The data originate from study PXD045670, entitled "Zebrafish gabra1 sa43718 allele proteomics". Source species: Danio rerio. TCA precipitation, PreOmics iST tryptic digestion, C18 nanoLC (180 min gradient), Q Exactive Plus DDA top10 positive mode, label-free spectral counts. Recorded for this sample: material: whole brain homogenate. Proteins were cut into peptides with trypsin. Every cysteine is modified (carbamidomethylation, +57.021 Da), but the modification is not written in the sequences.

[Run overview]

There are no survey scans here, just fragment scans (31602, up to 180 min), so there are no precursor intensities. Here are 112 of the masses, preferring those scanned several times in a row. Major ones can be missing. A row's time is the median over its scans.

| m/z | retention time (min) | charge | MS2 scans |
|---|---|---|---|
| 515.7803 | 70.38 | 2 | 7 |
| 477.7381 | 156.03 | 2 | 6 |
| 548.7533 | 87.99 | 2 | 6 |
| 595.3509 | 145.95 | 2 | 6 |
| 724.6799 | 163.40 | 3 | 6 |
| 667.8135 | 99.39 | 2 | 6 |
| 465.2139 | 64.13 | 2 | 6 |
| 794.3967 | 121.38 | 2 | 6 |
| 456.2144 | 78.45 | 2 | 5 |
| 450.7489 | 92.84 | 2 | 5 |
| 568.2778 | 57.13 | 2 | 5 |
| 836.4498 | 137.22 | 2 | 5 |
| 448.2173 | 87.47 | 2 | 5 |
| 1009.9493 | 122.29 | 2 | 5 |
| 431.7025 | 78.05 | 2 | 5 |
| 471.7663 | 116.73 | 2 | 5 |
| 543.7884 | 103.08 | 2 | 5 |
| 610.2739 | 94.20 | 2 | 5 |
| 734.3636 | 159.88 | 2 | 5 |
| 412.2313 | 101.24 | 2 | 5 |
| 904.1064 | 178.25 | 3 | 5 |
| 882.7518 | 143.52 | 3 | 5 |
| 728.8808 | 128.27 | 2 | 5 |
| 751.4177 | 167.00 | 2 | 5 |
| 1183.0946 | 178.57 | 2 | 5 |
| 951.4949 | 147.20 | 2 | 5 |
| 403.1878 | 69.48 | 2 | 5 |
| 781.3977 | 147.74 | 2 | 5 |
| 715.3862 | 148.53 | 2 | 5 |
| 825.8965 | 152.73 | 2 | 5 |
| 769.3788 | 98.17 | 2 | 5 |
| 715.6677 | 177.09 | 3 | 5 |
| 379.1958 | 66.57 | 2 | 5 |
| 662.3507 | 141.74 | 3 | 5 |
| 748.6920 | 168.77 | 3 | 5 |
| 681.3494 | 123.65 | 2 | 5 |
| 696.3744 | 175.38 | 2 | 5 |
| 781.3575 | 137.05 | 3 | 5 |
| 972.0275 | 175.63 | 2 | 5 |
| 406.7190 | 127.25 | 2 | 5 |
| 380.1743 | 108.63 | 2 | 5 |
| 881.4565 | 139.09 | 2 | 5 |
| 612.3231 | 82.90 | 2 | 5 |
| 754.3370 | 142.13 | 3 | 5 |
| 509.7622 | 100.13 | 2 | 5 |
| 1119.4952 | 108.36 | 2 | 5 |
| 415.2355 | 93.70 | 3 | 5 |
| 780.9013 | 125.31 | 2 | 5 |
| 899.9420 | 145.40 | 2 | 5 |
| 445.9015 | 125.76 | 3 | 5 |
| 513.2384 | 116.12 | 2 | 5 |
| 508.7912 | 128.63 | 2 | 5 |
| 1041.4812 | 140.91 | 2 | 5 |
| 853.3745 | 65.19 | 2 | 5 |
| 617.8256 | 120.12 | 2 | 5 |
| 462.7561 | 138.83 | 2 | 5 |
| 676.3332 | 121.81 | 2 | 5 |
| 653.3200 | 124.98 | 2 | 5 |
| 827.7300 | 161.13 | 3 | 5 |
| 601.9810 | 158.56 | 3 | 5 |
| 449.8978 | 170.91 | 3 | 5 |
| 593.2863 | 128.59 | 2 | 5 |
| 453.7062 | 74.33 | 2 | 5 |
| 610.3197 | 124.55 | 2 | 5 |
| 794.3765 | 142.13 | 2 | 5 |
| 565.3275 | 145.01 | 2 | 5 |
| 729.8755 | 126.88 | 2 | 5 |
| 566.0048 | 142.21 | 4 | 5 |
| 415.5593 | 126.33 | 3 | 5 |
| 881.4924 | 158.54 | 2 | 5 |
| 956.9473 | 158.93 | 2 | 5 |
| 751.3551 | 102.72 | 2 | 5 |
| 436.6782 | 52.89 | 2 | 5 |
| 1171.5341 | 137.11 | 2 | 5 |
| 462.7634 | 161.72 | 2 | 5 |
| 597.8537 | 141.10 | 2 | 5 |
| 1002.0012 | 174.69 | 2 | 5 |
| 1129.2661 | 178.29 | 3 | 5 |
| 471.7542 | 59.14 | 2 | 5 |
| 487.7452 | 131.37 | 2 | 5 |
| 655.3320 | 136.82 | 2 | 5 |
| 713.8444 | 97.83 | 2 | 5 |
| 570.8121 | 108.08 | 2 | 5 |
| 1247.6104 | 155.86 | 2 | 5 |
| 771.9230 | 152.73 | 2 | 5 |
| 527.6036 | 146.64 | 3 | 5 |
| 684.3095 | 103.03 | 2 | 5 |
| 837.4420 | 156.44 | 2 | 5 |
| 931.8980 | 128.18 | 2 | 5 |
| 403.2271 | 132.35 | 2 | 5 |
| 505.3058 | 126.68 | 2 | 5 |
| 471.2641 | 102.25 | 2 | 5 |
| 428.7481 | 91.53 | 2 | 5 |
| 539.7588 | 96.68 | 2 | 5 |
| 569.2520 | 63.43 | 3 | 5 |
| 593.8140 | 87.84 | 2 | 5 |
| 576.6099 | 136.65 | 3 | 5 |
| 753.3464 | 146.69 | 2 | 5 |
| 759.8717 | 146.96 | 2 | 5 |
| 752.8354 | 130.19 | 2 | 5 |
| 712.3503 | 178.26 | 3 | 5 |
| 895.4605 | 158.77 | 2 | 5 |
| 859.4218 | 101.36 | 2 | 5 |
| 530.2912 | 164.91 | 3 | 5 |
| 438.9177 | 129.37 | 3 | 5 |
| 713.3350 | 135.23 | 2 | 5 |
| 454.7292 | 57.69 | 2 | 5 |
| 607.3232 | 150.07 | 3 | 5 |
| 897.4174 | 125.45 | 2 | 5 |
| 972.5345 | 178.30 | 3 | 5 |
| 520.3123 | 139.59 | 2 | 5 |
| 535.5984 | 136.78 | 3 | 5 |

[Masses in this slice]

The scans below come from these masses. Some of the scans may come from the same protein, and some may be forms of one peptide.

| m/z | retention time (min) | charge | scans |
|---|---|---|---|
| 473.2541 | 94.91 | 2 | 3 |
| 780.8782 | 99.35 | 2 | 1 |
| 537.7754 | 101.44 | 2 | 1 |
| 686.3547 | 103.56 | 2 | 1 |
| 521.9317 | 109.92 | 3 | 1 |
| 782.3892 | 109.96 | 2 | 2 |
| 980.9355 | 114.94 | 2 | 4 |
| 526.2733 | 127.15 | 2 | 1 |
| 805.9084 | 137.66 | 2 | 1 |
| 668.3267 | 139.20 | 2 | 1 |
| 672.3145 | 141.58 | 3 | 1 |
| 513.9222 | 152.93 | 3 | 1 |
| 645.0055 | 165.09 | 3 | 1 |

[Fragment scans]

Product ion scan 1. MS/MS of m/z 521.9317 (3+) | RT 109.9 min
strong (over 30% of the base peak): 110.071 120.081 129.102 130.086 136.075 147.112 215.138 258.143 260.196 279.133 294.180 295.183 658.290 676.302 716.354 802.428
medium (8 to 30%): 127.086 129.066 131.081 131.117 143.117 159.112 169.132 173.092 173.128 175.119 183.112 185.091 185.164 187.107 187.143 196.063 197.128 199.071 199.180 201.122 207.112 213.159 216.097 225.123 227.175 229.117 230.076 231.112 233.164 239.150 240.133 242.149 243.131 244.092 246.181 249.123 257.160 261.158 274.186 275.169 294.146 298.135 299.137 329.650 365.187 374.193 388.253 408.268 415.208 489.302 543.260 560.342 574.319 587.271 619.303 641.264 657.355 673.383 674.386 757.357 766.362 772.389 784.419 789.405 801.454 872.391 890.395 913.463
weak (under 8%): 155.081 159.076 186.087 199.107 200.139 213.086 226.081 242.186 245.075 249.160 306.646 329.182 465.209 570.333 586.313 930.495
Peak assignments: 147.11 = y1, 275.17 = y2, 388.25 = y3, 489.30 = y4, 560.34 = y5, 674.39 = y6, 789.41 = y7, 676.30 = b5, 890.40 = b7, 129.10 = y1-H2O, 130.09 = y1-NH3, 257.16 = y2-H2O, 258.14 = y2-NH3, 657.36 = y6-NH3, 329.18 = y6-NH3^2, 772.39 = y7-NH3, 415.21 = b3-H2O, 543.26 = b4-H2O, 658.29 = b5-H2O, 329.65 = b5-H2O^2, 757.36 = b6-H2O, 872.39 = b7-H2O, 249.12 = a2, 120.08 = imm. F
Proposed peptide: EFRQDVDNATLQK, 99%

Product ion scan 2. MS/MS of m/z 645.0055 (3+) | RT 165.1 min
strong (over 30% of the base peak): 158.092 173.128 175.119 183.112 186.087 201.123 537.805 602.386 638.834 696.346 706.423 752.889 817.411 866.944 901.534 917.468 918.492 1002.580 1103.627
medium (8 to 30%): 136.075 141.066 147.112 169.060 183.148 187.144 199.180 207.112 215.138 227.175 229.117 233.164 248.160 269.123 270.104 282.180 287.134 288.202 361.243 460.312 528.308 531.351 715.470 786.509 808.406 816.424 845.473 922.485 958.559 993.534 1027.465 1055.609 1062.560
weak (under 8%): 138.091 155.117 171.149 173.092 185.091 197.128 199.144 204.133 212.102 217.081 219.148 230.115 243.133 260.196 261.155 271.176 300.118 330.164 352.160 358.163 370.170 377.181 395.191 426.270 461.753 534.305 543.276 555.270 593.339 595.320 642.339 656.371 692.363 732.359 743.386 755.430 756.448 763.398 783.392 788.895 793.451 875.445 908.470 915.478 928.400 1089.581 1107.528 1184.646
Peak assignments: 175.12 = y1, 288.20 = y2, 593.34 = y5, 706.42 = y6, 537.81 = y9^2, 595.32 = y10^2, 638.83 = y11^2, 696.35 = y12^2, 752.89 = y13^2, 817.41 = y14^2, 866.94 = y15^2, 917.47 = y16^2, 201.12 = b2, 158.09 = y1-NH3, 271.18 = y2-NH3, 808.41 = y14-H2O^2, 908.47 = y16-H2O^2, 183.11 = b2-H2O, 282.18 = b3-H2O, 173.13 = a2, 215.14 = int(EL-CO), 229.12 = int(VE), 243.13 = int(EL), 330.16 = int(TVE), 358.16 = int(ELD), 136.08 = imm. Y
Proposed peptide: VTVELDSDRPDLAAYLR, 99%

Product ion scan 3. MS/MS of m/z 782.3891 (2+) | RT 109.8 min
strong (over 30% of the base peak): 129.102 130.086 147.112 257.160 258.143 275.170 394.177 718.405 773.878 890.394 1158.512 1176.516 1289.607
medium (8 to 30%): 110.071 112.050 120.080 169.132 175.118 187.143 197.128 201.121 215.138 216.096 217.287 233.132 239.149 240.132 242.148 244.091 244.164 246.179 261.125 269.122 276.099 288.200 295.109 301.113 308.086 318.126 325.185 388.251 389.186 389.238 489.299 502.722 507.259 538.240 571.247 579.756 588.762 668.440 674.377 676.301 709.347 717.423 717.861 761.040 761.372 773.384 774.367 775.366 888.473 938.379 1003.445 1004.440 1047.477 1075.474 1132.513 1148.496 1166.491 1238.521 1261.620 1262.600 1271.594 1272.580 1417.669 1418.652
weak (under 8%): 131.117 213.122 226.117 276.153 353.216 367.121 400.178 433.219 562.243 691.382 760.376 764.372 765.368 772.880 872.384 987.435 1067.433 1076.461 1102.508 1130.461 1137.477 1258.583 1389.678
The same neutral mass as scan 1, at another charge and at about the same time. Shared peaks include scan 1's b5, b7, y1, y2, y3, y4 and y6.
Peak assignments: 147.11 = y1, 275.17 = y2, 388.25 = y3, 489.30 = y4, 674.38 = y6, 888.47 = y8, 717.86 = y12^2, 433.22 = b3, 676.30 = b5, 775.37 = b6, 890.39 = b7, 1004.44 = b8, 502.72 = b8^2, 1075.47 = b9, 538.24 = b9^2, 1176.52 = b10, 588.76 = b10^2, 1289.61 = b11, 1417.67 = b12, 709.35 = b12^2, 129.10 = y1-H2O, 130.09 = y1-NH3, 257.16 = y2-H2O, 258.14 = y2-NH3, 872.38 = b7-H2O, 1158.51 = b10-H2O, 579.76 = b10-H2O^2, 1271.59 = b11-H2O, 1272.58 = b11-NH3, 1047.48 = a9, 773.38 = parent-H2O^2, 773.88 = parent-NH3^2, 187.14 = int(TL-CO), 197.13 = int(TL-H2O), 215.14 = int(TL), 216.10 = int(QD-CO), 242.15 = int(LQ), 244.09 = int(QD), 301.11 = int(DNA), 400.18 = int(VDNA), 120.08 = imm. F
Proposed peptide: EFRQDVDNATLQK, 99%

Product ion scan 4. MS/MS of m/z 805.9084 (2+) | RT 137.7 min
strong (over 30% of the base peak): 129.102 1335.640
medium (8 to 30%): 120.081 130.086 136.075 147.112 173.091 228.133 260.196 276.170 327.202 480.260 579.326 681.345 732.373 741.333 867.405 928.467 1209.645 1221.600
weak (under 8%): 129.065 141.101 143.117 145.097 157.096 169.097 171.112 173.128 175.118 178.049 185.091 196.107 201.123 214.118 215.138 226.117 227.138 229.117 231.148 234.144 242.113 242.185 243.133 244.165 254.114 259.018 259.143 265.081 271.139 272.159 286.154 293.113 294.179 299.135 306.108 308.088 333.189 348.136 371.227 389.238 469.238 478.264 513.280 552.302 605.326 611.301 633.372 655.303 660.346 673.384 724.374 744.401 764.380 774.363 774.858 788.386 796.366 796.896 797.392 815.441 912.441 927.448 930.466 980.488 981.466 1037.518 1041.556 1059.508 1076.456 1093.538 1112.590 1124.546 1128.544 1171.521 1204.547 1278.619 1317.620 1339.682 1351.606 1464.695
Peak assignments: 147.11 = y1, 260.20 = y2, 389.24 = y3, 552.30 = y4, 681.35 = y5, 796.37 = y6, 867.41 = y7, 980.49 = y8, 1037.52 = y9, 1124.55 = y10, 1221.60 = y11, 611.30 = y11^2, 1278.62 = y12, 1335.64 = y13, 732.37 = y14^2, 276.17 = b2, 333.19 = b3, 744.40 = b8, 815.44 = b9, 930.47 = b10, 1059.51 = b11, 1351.61 = b13, 1464.70 = b14, 129.10 = y1-H2O, 130.09 = y1-NH3, 242.19 = y2-H2O, 371.23 = y3-H2O, 1317.62 = y13-H2O, 259.14 = b2-NH3, 1204.55 = b12-H2O, 796.90 = parent-H2O^2, 797.39 = parent-NH3^2, 143.12 = int(GL-CO), 157.10 = int(PS-CO), 171.11 = int(GL), 185.09 = int(PS), 215.14 = int(EL-CO), 242.11 = int(GPS), 243.13 = int(EL), 293.11 = int(EY), 299.14 = int(GGPS), 120.08 = imm. F, 136.08 = imm. Y
Proposed peptide: FKGGPSGLADEYELK, 99%

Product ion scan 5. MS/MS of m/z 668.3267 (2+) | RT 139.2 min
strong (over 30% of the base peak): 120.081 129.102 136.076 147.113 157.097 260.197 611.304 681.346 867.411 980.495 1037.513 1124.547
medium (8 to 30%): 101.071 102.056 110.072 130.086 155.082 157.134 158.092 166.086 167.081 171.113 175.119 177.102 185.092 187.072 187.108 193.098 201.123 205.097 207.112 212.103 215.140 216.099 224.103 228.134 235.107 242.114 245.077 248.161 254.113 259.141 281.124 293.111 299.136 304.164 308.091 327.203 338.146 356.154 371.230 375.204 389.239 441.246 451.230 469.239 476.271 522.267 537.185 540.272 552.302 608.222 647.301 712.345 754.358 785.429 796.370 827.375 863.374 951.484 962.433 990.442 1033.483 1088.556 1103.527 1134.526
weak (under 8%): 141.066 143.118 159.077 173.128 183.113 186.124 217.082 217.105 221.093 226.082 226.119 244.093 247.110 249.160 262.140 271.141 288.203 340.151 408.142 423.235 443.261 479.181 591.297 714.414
Against scan 4, this peptide measures about 275.16 Da lighter. Shared peaks include that scan's y4, y5, y6, y7, y8, y9, y10 and y11^2. Moved by the same mass: that scan's b8 to 469.24 (b6 here), b9 to 540.27 (b7 here).
Peak assignments: 147.11 = y1, 260.20 = y2, 389.24 = y3, 552.30 = y4, 681.35 = y5, 796.37 = y6, 867.41 = y7, 980.50 = y8, 1037.51 = y9, 1124.55 = y10, 611.30 = y11^2, 212.10 = b3, 299.14 = b4, 356.15 = b5, 469.24 = b6, 540.27 = b7, 129.10 = y1-H2O, 130.09 = y1-NH3, 371.23 = y3-H2O, 281.12 = b4-H2O, 338.15 = b5-H2O, 451.23 = b6-H2O, 522.27 = b7-H2O, 271.14 = a4, 441.25 = a6, 143.12 = int(GL-CO), 155.08 = int(GP), 157.10 = int(PS-CO), 159.08 = int(AD-CO), 167.08 = int(PS-H2O), 171.11 = int(GL), 185.09 = int(PS), 187.07 = int(AD), 217.08 = int(DE-CO), 224.10 = int(GPS-H2O), 242.11 = int(GPS), 245.08 = int(DE), 293.11 = int(EY), 408.14 = int(DEY), 479.18 = int(ADEY), 537.19 = int(DEYE), 102.06 = imm. E, 136.08 = imm. Y
Proposed peptide: GGPSGLADEYELK, 99%

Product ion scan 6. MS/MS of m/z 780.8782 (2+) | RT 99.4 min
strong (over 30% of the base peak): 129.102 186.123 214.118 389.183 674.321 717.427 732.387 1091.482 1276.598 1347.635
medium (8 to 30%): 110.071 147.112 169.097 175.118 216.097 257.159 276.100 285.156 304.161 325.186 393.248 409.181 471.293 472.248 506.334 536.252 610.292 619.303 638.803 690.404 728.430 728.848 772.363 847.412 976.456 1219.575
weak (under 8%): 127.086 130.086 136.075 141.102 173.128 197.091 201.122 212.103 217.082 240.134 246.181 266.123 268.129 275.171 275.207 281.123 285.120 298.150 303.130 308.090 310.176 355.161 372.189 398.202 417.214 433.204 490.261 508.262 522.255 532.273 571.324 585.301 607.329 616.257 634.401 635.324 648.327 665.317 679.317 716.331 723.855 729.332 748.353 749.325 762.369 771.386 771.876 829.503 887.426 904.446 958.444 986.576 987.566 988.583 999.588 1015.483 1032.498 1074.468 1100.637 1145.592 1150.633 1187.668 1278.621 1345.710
Peak assignments: 175.12 = y1, 304.16 = y2, 433.20 = y3, 532.27 = y4, 619.30 = y5, 732.39 = y6, 847.41 = y7, 976.46 = y8, 1091.48 = y9, 1219.58 = y10, 610.29 = y10^2, 1276.60 = y11, 638.80 = y11^2, 1347.64 = y12, 674.32 = y12^2, 723.86 = y13^2, 214.12 = b2, 285.16 = b3, 585.30 = b6, 958.44 = y8-H2O, 665.32 = y12-H2O^2, 197.09 = b2-NH3, 268.13 = b3-NH3, 186.12 = a2, 257.16 = a3, 771.88 = parent-H2O^2, 772.36 = parent-NH3^2, 173.13 = int(LS-CO), 201.12 = int(LS), 372.19 = int(AGKD)
Proposed peptide: NVAGKDEDLSVEER, 99%

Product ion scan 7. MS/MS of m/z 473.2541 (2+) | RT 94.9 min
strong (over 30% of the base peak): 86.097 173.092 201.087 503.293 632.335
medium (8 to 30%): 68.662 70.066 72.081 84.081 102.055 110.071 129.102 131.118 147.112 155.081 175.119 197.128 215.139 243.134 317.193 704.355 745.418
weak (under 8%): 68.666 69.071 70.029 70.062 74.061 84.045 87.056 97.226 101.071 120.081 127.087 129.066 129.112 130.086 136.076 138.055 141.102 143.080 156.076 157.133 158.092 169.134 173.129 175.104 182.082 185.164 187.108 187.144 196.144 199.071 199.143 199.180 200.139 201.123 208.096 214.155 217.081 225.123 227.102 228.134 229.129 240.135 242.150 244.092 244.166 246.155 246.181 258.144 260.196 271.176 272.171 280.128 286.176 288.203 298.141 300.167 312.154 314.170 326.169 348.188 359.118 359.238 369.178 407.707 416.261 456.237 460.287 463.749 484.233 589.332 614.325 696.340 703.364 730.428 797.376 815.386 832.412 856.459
Peak assignments: 175.12 = y1, 246.16 = y2, 317.19 = y3, 416.26 = y4, 503.29 = y5, 632.34 = y6, 745.42 = y7, 201.09 = b2, 314.17 = b3, 158.09 = y1-NH3, 229.13 = y2-NH3, 300.17 = y3-NH3, 614.33 = y6-H2O, 856.46 = y8-H2O, 173.09 = a2, 286.18 = a3, 143.08 = int(AA), 187.11 = int(SV), 199.07 = int(ES-H2O), 215.14 = int(EI-CO), 217.08 = int(ES), 225.12 = int(EI-H2O), 240.14 = int(SVA-H2O), 242.15 = int(VAA), 243.13 = int(EI), 258.14 = int(SVA), 72.08 = imm. V, 84.05 = imm. E-H2O, 86.10 = imm. L/I, 102.06 = imm. E, 129.11 = imm. R
Proposed peptide: AEIESVAAR, 99%

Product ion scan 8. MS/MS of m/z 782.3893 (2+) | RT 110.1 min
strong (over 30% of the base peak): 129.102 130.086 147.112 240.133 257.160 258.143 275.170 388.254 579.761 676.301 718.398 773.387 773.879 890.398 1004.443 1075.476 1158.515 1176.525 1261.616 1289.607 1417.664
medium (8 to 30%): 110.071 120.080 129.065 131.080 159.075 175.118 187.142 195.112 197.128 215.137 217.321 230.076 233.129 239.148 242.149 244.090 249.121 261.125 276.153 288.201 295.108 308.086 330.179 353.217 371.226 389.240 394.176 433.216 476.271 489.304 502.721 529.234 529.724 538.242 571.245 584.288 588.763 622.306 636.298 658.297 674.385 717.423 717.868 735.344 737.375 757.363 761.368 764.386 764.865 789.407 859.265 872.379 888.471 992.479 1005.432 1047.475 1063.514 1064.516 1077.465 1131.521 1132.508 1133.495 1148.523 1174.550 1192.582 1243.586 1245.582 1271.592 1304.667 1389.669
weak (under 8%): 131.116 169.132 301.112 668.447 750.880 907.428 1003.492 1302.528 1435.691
The same precursor as scan 3 and at about the same time. Recurring here: scan 3's b12, y1, y2, y3, y4, y6, y8 and y12^2.
Peak assignments: 147.11 = y1, 275.17 = y2, 388.25 = y3, 489.30 = y4, 674.39 = y6, 789.41 = y7, 888.47 = y8, 1003.49 = y9, 717.87 = y12^2, 433.22 = b3, 676.30 = b5, 890.40 = b7, 1004.44 = b8, 502.72 = b8^2, 1075.48 = b9, 538.24 = b9^2, 1176.53 = b10, 588.76 = b10^2, 1289.61 = b11, 1417.66 = b12, 129.10 = y1-H2O, 130.09 = y1-NH3, 257.16 = y2-H2O, 258.14 = y2-NH3, 371.23 = y3-NH3, 658.30 = b5-H2O, 757.36 = b6-H2O, 872.38 = b7-H2O, 529.23 = b9-H2O^2, 529.72 = b9-NH3^2, 1158.52 = b10-H2O, 579.76 = b10-H2O^2, 1271.59 = b11-H2O, 636.30 = b11-H2O^2, 249.12 = a2, 1047.48 = a9, 1148.52 = a10, 1261.62 = a11, 1389.67 = a12, 773.39 = parent-H2O^2, 773.88 = parent-NH3^2, 187.14 = int(TL-CO), 197.13 = int(TL-H2O), 215.14 = int(TL), 230.08 = int(DN), 242.15 = int(LQ), 244.09 = int(QD), 301.11 = int(DNA), 120.08 = imm. F
Proposed peptide: EFRQDVDNATLQK, 99%

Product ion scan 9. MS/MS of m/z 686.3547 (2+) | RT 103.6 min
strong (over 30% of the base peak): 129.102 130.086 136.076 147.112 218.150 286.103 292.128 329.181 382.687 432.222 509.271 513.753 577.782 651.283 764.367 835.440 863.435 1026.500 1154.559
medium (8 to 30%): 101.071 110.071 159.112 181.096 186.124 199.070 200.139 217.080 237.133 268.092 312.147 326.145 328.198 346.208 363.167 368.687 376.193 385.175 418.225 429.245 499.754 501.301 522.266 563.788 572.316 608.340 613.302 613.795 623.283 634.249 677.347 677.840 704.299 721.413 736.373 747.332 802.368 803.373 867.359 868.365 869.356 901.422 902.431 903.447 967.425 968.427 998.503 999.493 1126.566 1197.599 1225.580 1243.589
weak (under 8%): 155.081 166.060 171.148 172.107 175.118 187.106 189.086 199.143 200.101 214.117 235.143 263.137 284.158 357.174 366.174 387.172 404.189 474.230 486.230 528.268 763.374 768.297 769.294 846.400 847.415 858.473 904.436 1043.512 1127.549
Peak assignments: 147.11 = y1, 218.15 = y2, 346.21 = y3, 509.27 = y4, 608.34 = y5, 572.32 = y9^2, 651.28 = b5, 326.15 = b5^2, 764.37 = b6, 382.69 = b6^2, 863.44 = b7, 432.22 = b7^2, 1026.50 = b8, 513.75 = b8^2, 1154.56 = b9, 577.78 = b9^2, 613.30 = b10^2, 129.10 = y1-H2O, 130.09 = y1-NH3, 200.14 = y2-H2O, 328.20 = y3-H2O, 329.18 = y3-NH3, 736.37 = a6, 835.44 = a7, 998.50 = a8, 1126.57 = a9, 677.35 = parent-H2O^2, 677.84 = parent-NH3^2, 172.11 = int(QA-CO), 200.10 = int(QA), 235.14 = int(VY-CO), 263.14 = int(VY), 292.13 = int(YQ), 363.17 = int(YQA), 101.07 = imm. Q, 110.07 = imm. H, 136.08 = imm. Y
Proposed peptide: [+42.0106]-ADREHLVYQAK, 99%

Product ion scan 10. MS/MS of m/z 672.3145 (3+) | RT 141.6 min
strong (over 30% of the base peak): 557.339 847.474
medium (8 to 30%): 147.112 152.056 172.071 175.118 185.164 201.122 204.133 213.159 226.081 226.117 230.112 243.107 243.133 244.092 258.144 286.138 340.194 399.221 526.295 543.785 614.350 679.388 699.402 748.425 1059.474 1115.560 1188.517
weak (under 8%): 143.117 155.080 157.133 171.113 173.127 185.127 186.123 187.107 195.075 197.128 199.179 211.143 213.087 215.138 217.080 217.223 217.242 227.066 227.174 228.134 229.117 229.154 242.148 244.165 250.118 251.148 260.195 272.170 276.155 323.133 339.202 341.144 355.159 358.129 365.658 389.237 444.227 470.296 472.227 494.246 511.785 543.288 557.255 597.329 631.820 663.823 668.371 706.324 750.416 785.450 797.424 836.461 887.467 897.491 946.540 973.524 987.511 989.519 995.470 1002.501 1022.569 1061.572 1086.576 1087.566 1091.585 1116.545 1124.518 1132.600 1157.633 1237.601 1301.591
Peak assignments: 147.11 = y1, 276.16 = y2, 389.24 = y3, 526.30 = y4, 597.33 = y5, 668.37 = y6, 1059.47 = y9, 1188.52 = y10, 1301.59 = y11, 172.07 = b2, 243.11 = b3, 258.14 = y2-H2O, 995.47 = y9-CH4SO, 1124.52 = y10-CH4SO, 1237.60 = y11-CH4SO, 706.32 = y12-H2O^2, 226.08 = b3-NH3
Proposed peptide: NGALETQLEDM[+15.9949]EAAHLEK, 90%

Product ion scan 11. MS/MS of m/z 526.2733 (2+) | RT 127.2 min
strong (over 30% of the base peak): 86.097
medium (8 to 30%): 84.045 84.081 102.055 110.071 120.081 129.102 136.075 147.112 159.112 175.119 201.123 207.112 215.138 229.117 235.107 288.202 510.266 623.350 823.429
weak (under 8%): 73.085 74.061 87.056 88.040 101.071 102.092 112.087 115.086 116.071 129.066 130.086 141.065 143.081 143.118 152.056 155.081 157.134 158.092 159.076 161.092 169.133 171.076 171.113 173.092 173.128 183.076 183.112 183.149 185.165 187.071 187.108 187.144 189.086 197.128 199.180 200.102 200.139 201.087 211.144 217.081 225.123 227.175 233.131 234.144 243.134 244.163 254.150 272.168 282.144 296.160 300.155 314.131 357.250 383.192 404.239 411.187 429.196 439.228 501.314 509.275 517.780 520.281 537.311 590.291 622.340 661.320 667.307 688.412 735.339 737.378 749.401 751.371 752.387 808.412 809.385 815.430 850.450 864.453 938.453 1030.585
Peak assignments: 175.12 = y1, 439.23 = y3, 510.27 = y4, 623.35 = y5, 752.39 = y6, 823.43 = y7, 938.45 = y8, 229.12 = b2, 300.16 = b3, 429.20 = b4, 158.09 = y1-NH3, 282.14 = b3-H2O, 411.19 = b4-H2O, 201.12 = a2, 74.06 = imm. T, 84.05 = imm. E-H2O, 86.10 = imm. L/I, 88.04 = imm. D, 102.06 = imm. E, 112.09 = imm. R-NH3, 136.08 = imm. Y
Proposed peptide: LDAEIATYR, 99%

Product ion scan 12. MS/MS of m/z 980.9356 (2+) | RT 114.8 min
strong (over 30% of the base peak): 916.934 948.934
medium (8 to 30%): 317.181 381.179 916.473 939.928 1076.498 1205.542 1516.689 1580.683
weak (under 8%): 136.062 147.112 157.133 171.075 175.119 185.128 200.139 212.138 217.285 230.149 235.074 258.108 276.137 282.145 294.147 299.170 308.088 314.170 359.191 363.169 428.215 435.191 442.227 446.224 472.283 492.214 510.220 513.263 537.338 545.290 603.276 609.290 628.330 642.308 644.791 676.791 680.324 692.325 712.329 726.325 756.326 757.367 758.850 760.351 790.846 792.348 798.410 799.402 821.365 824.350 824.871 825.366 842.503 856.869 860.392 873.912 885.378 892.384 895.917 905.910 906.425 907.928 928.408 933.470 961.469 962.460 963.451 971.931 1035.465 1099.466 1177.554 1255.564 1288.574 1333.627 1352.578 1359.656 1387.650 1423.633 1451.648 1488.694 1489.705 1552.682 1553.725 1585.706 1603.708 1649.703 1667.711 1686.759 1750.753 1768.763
Peak assignments: 147.11 = y1, 294.15 = y2, 381.18 = y3, 510.22 = y4, 609.29 = y5, 756.33 = y6, 824.35 = y13^2, 185.13 = b2, 314.17 = b3, 442.23 = b4, 513.26 = b5, 642.31 = b6, 798.41 = b7, 961.47 = b8, 1076.50 = b9, 1205.54 = b10, 603.28 = b10^2, 1352.58 = b11, 676.79 = b11^2, 1451.65 = b12, 726.33 = b12^2, 1580.68 = b13, 790.85 = b13^2, 1667.71 = b14, 230.15 = y2-CH4SO, 276.14 = y2-H2O, 317.18 = y3-CH4SO, 363.17 = y3-H2O, 446.22 = y4-CH4SO, 492.21 = y4-H2O, 545.29 = y5-CH4SO, 692.33 = y6-CH4SO, 821.37 = y7-CH4SO, 1099.47 = y9-CH4SO, 1255.56 = y10-CH4SO, 792.35 = y13-CH4SO^2, 1288.57 = b11-CH4SO, 1387.65 = b12-CH4SO, 1516.69 = b13-CH4SO, 1649.70 = b14-H2O, 825.37 = b14-H2O^2, 1750.75 = b15-CH4SO, 157.13 = a2, 933.47 = a8, 1552.68 = a13, 948.93 = parent-CH4SO^2, 971.93 = parent-H2O^2
Proposed peptide: LAEQAERYDEM[+15.9949]VESM[+15.9949]K, 99%

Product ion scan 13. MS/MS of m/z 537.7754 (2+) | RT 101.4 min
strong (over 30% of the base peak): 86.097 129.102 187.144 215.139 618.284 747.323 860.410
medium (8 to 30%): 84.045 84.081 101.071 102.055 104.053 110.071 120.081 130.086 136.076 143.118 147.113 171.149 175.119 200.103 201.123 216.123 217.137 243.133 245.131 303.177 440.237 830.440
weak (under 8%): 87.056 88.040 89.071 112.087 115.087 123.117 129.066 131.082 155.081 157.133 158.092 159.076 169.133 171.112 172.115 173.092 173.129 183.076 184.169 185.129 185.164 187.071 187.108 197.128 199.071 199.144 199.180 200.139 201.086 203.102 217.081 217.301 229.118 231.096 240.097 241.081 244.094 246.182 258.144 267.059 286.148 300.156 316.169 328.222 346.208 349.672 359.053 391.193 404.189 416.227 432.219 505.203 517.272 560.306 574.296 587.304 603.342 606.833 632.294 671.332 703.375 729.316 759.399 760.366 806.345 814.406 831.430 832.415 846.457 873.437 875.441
Peak assignments: 175.12 = y1, 303.18 = y2, 432.22 = y3, 618.28 = y5, 747.32 = y6, 860.41 = y7, 215.14 = b2, 328.22 = b3, 158.09 = y1-NH3, 286.15 = y2-NH3, 729.32 = y6-H2O, 197.13 = b2-H2O, 187.14 = a2, 159.08 = int(EG-CO), 187.07 = int(EG), 243.13 = int(LE), 300.16 = int(LEG), 84.05 = imm. E-H2O, 86.10 = imm. L/I, 101.07 = imm. Q, 102.06 = imm. E, 112.09 = imm. R-NH3
Proposed peptide: TLLEGEEQR, 99%

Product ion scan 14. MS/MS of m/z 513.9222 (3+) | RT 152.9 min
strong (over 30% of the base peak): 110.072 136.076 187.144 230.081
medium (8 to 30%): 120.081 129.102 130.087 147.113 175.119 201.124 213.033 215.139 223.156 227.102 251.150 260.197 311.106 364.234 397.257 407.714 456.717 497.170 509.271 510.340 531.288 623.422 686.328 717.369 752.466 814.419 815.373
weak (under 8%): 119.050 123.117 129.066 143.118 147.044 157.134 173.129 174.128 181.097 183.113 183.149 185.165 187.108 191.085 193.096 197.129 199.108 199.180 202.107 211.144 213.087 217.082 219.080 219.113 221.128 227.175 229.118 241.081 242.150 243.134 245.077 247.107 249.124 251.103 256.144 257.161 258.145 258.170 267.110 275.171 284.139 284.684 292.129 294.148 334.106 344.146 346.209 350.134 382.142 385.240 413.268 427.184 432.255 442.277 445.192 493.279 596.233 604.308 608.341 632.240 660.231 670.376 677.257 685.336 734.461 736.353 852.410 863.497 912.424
Peak assignments: 147.11 = y1, 260.20 = y2, 397.26 = y3, 510.34 = y4, 623.42 = y5, 752.47 = y6, 311.11 = b2, 382.14 = b3, 497.17 = b4, 660.23 = b5, 129.10 = y1-H2O, 130.09 = y1-NH3, 734.46 = y6-H2O, 863.50 = y7-NH3, 432.26 = y7-NH3^2, 247.11 = b2-CH4SO, 596.23 = b5-CH4SO, 632.24 = a5, 334.11 = int(M[+15.9949]AD), 350.13 = int(ADY), 364.23 = int(LLH), 493.28 = int(ELLH), 110.07 = imm. H, 136.08 = imm. Y
Proposed peptide: YM[+15.9949]ADYQELLHIK, 99%

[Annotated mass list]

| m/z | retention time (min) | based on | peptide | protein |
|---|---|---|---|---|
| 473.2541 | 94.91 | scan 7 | AEIESVAAR | Vimentin isoform X1 (A0AC58I9Y7) |
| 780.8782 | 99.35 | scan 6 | NVAGKDEDLSVEER | ywhae2 |
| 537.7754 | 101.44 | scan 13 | TLLEGEEQR | Vimentin isoform X1 (A0AC58I9Y7) |
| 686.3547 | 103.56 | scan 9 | [+42.0106]-ADREHLVYQAK | ywhae2 |
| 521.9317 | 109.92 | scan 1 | EFRQDVDNATLQK | Vimentin isoform X1 (A0AC58I9Y7) |
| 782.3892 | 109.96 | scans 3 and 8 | EFRQDVDNATLQK | Vimentin isoform X1 (A0AC58I9Y7) |
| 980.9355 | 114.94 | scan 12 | LAEQAERYDEM[+15.9949]VESM[+15.9949]K | ywhae2 |
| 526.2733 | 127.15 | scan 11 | LDAEIATYR | Vimentin isoform X1 (A0AC58I9Y7) |
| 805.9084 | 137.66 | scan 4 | FKGGPSGLADEYELK | Vimentin isoform X1 (A0AC58I9Y7) |
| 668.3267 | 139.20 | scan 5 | GGPSGLADEYELK | Vimentin isoform X1 (A0AC58I9Y7) |
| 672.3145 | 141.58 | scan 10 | NGALETQLEDM[+15.9949]EAAHLEK | Vimentin isoform X1 (A0AC58I9Y7) |
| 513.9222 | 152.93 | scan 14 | YM[+15.9949]ADYQELLHIK | Vimentin isoform X1 (A0AC58I9Y7) |
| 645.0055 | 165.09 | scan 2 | VTVELDSDRPDLAAYLR | Vimentin isoform X1 (A0AC58I9Y7) |

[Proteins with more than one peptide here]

- Scans 1, 2, 3, 4, 5, 7, 8, 10, 11, 13 and 14: 9 peptides of Vimentin isoform X1 (LOC572200, A0AC58I9Y7). These scans cover residues 98-112, 164-176, 213-229, 233-241, 296-313, 338-349 and 352-369 of its 395 residues.
- Scans 6, 9 and 12: 3 peptides of 14-3-3 protein epsilon (ywhae2, Q5CZQ1). These scans cover residues 2-42 of its 255 residues.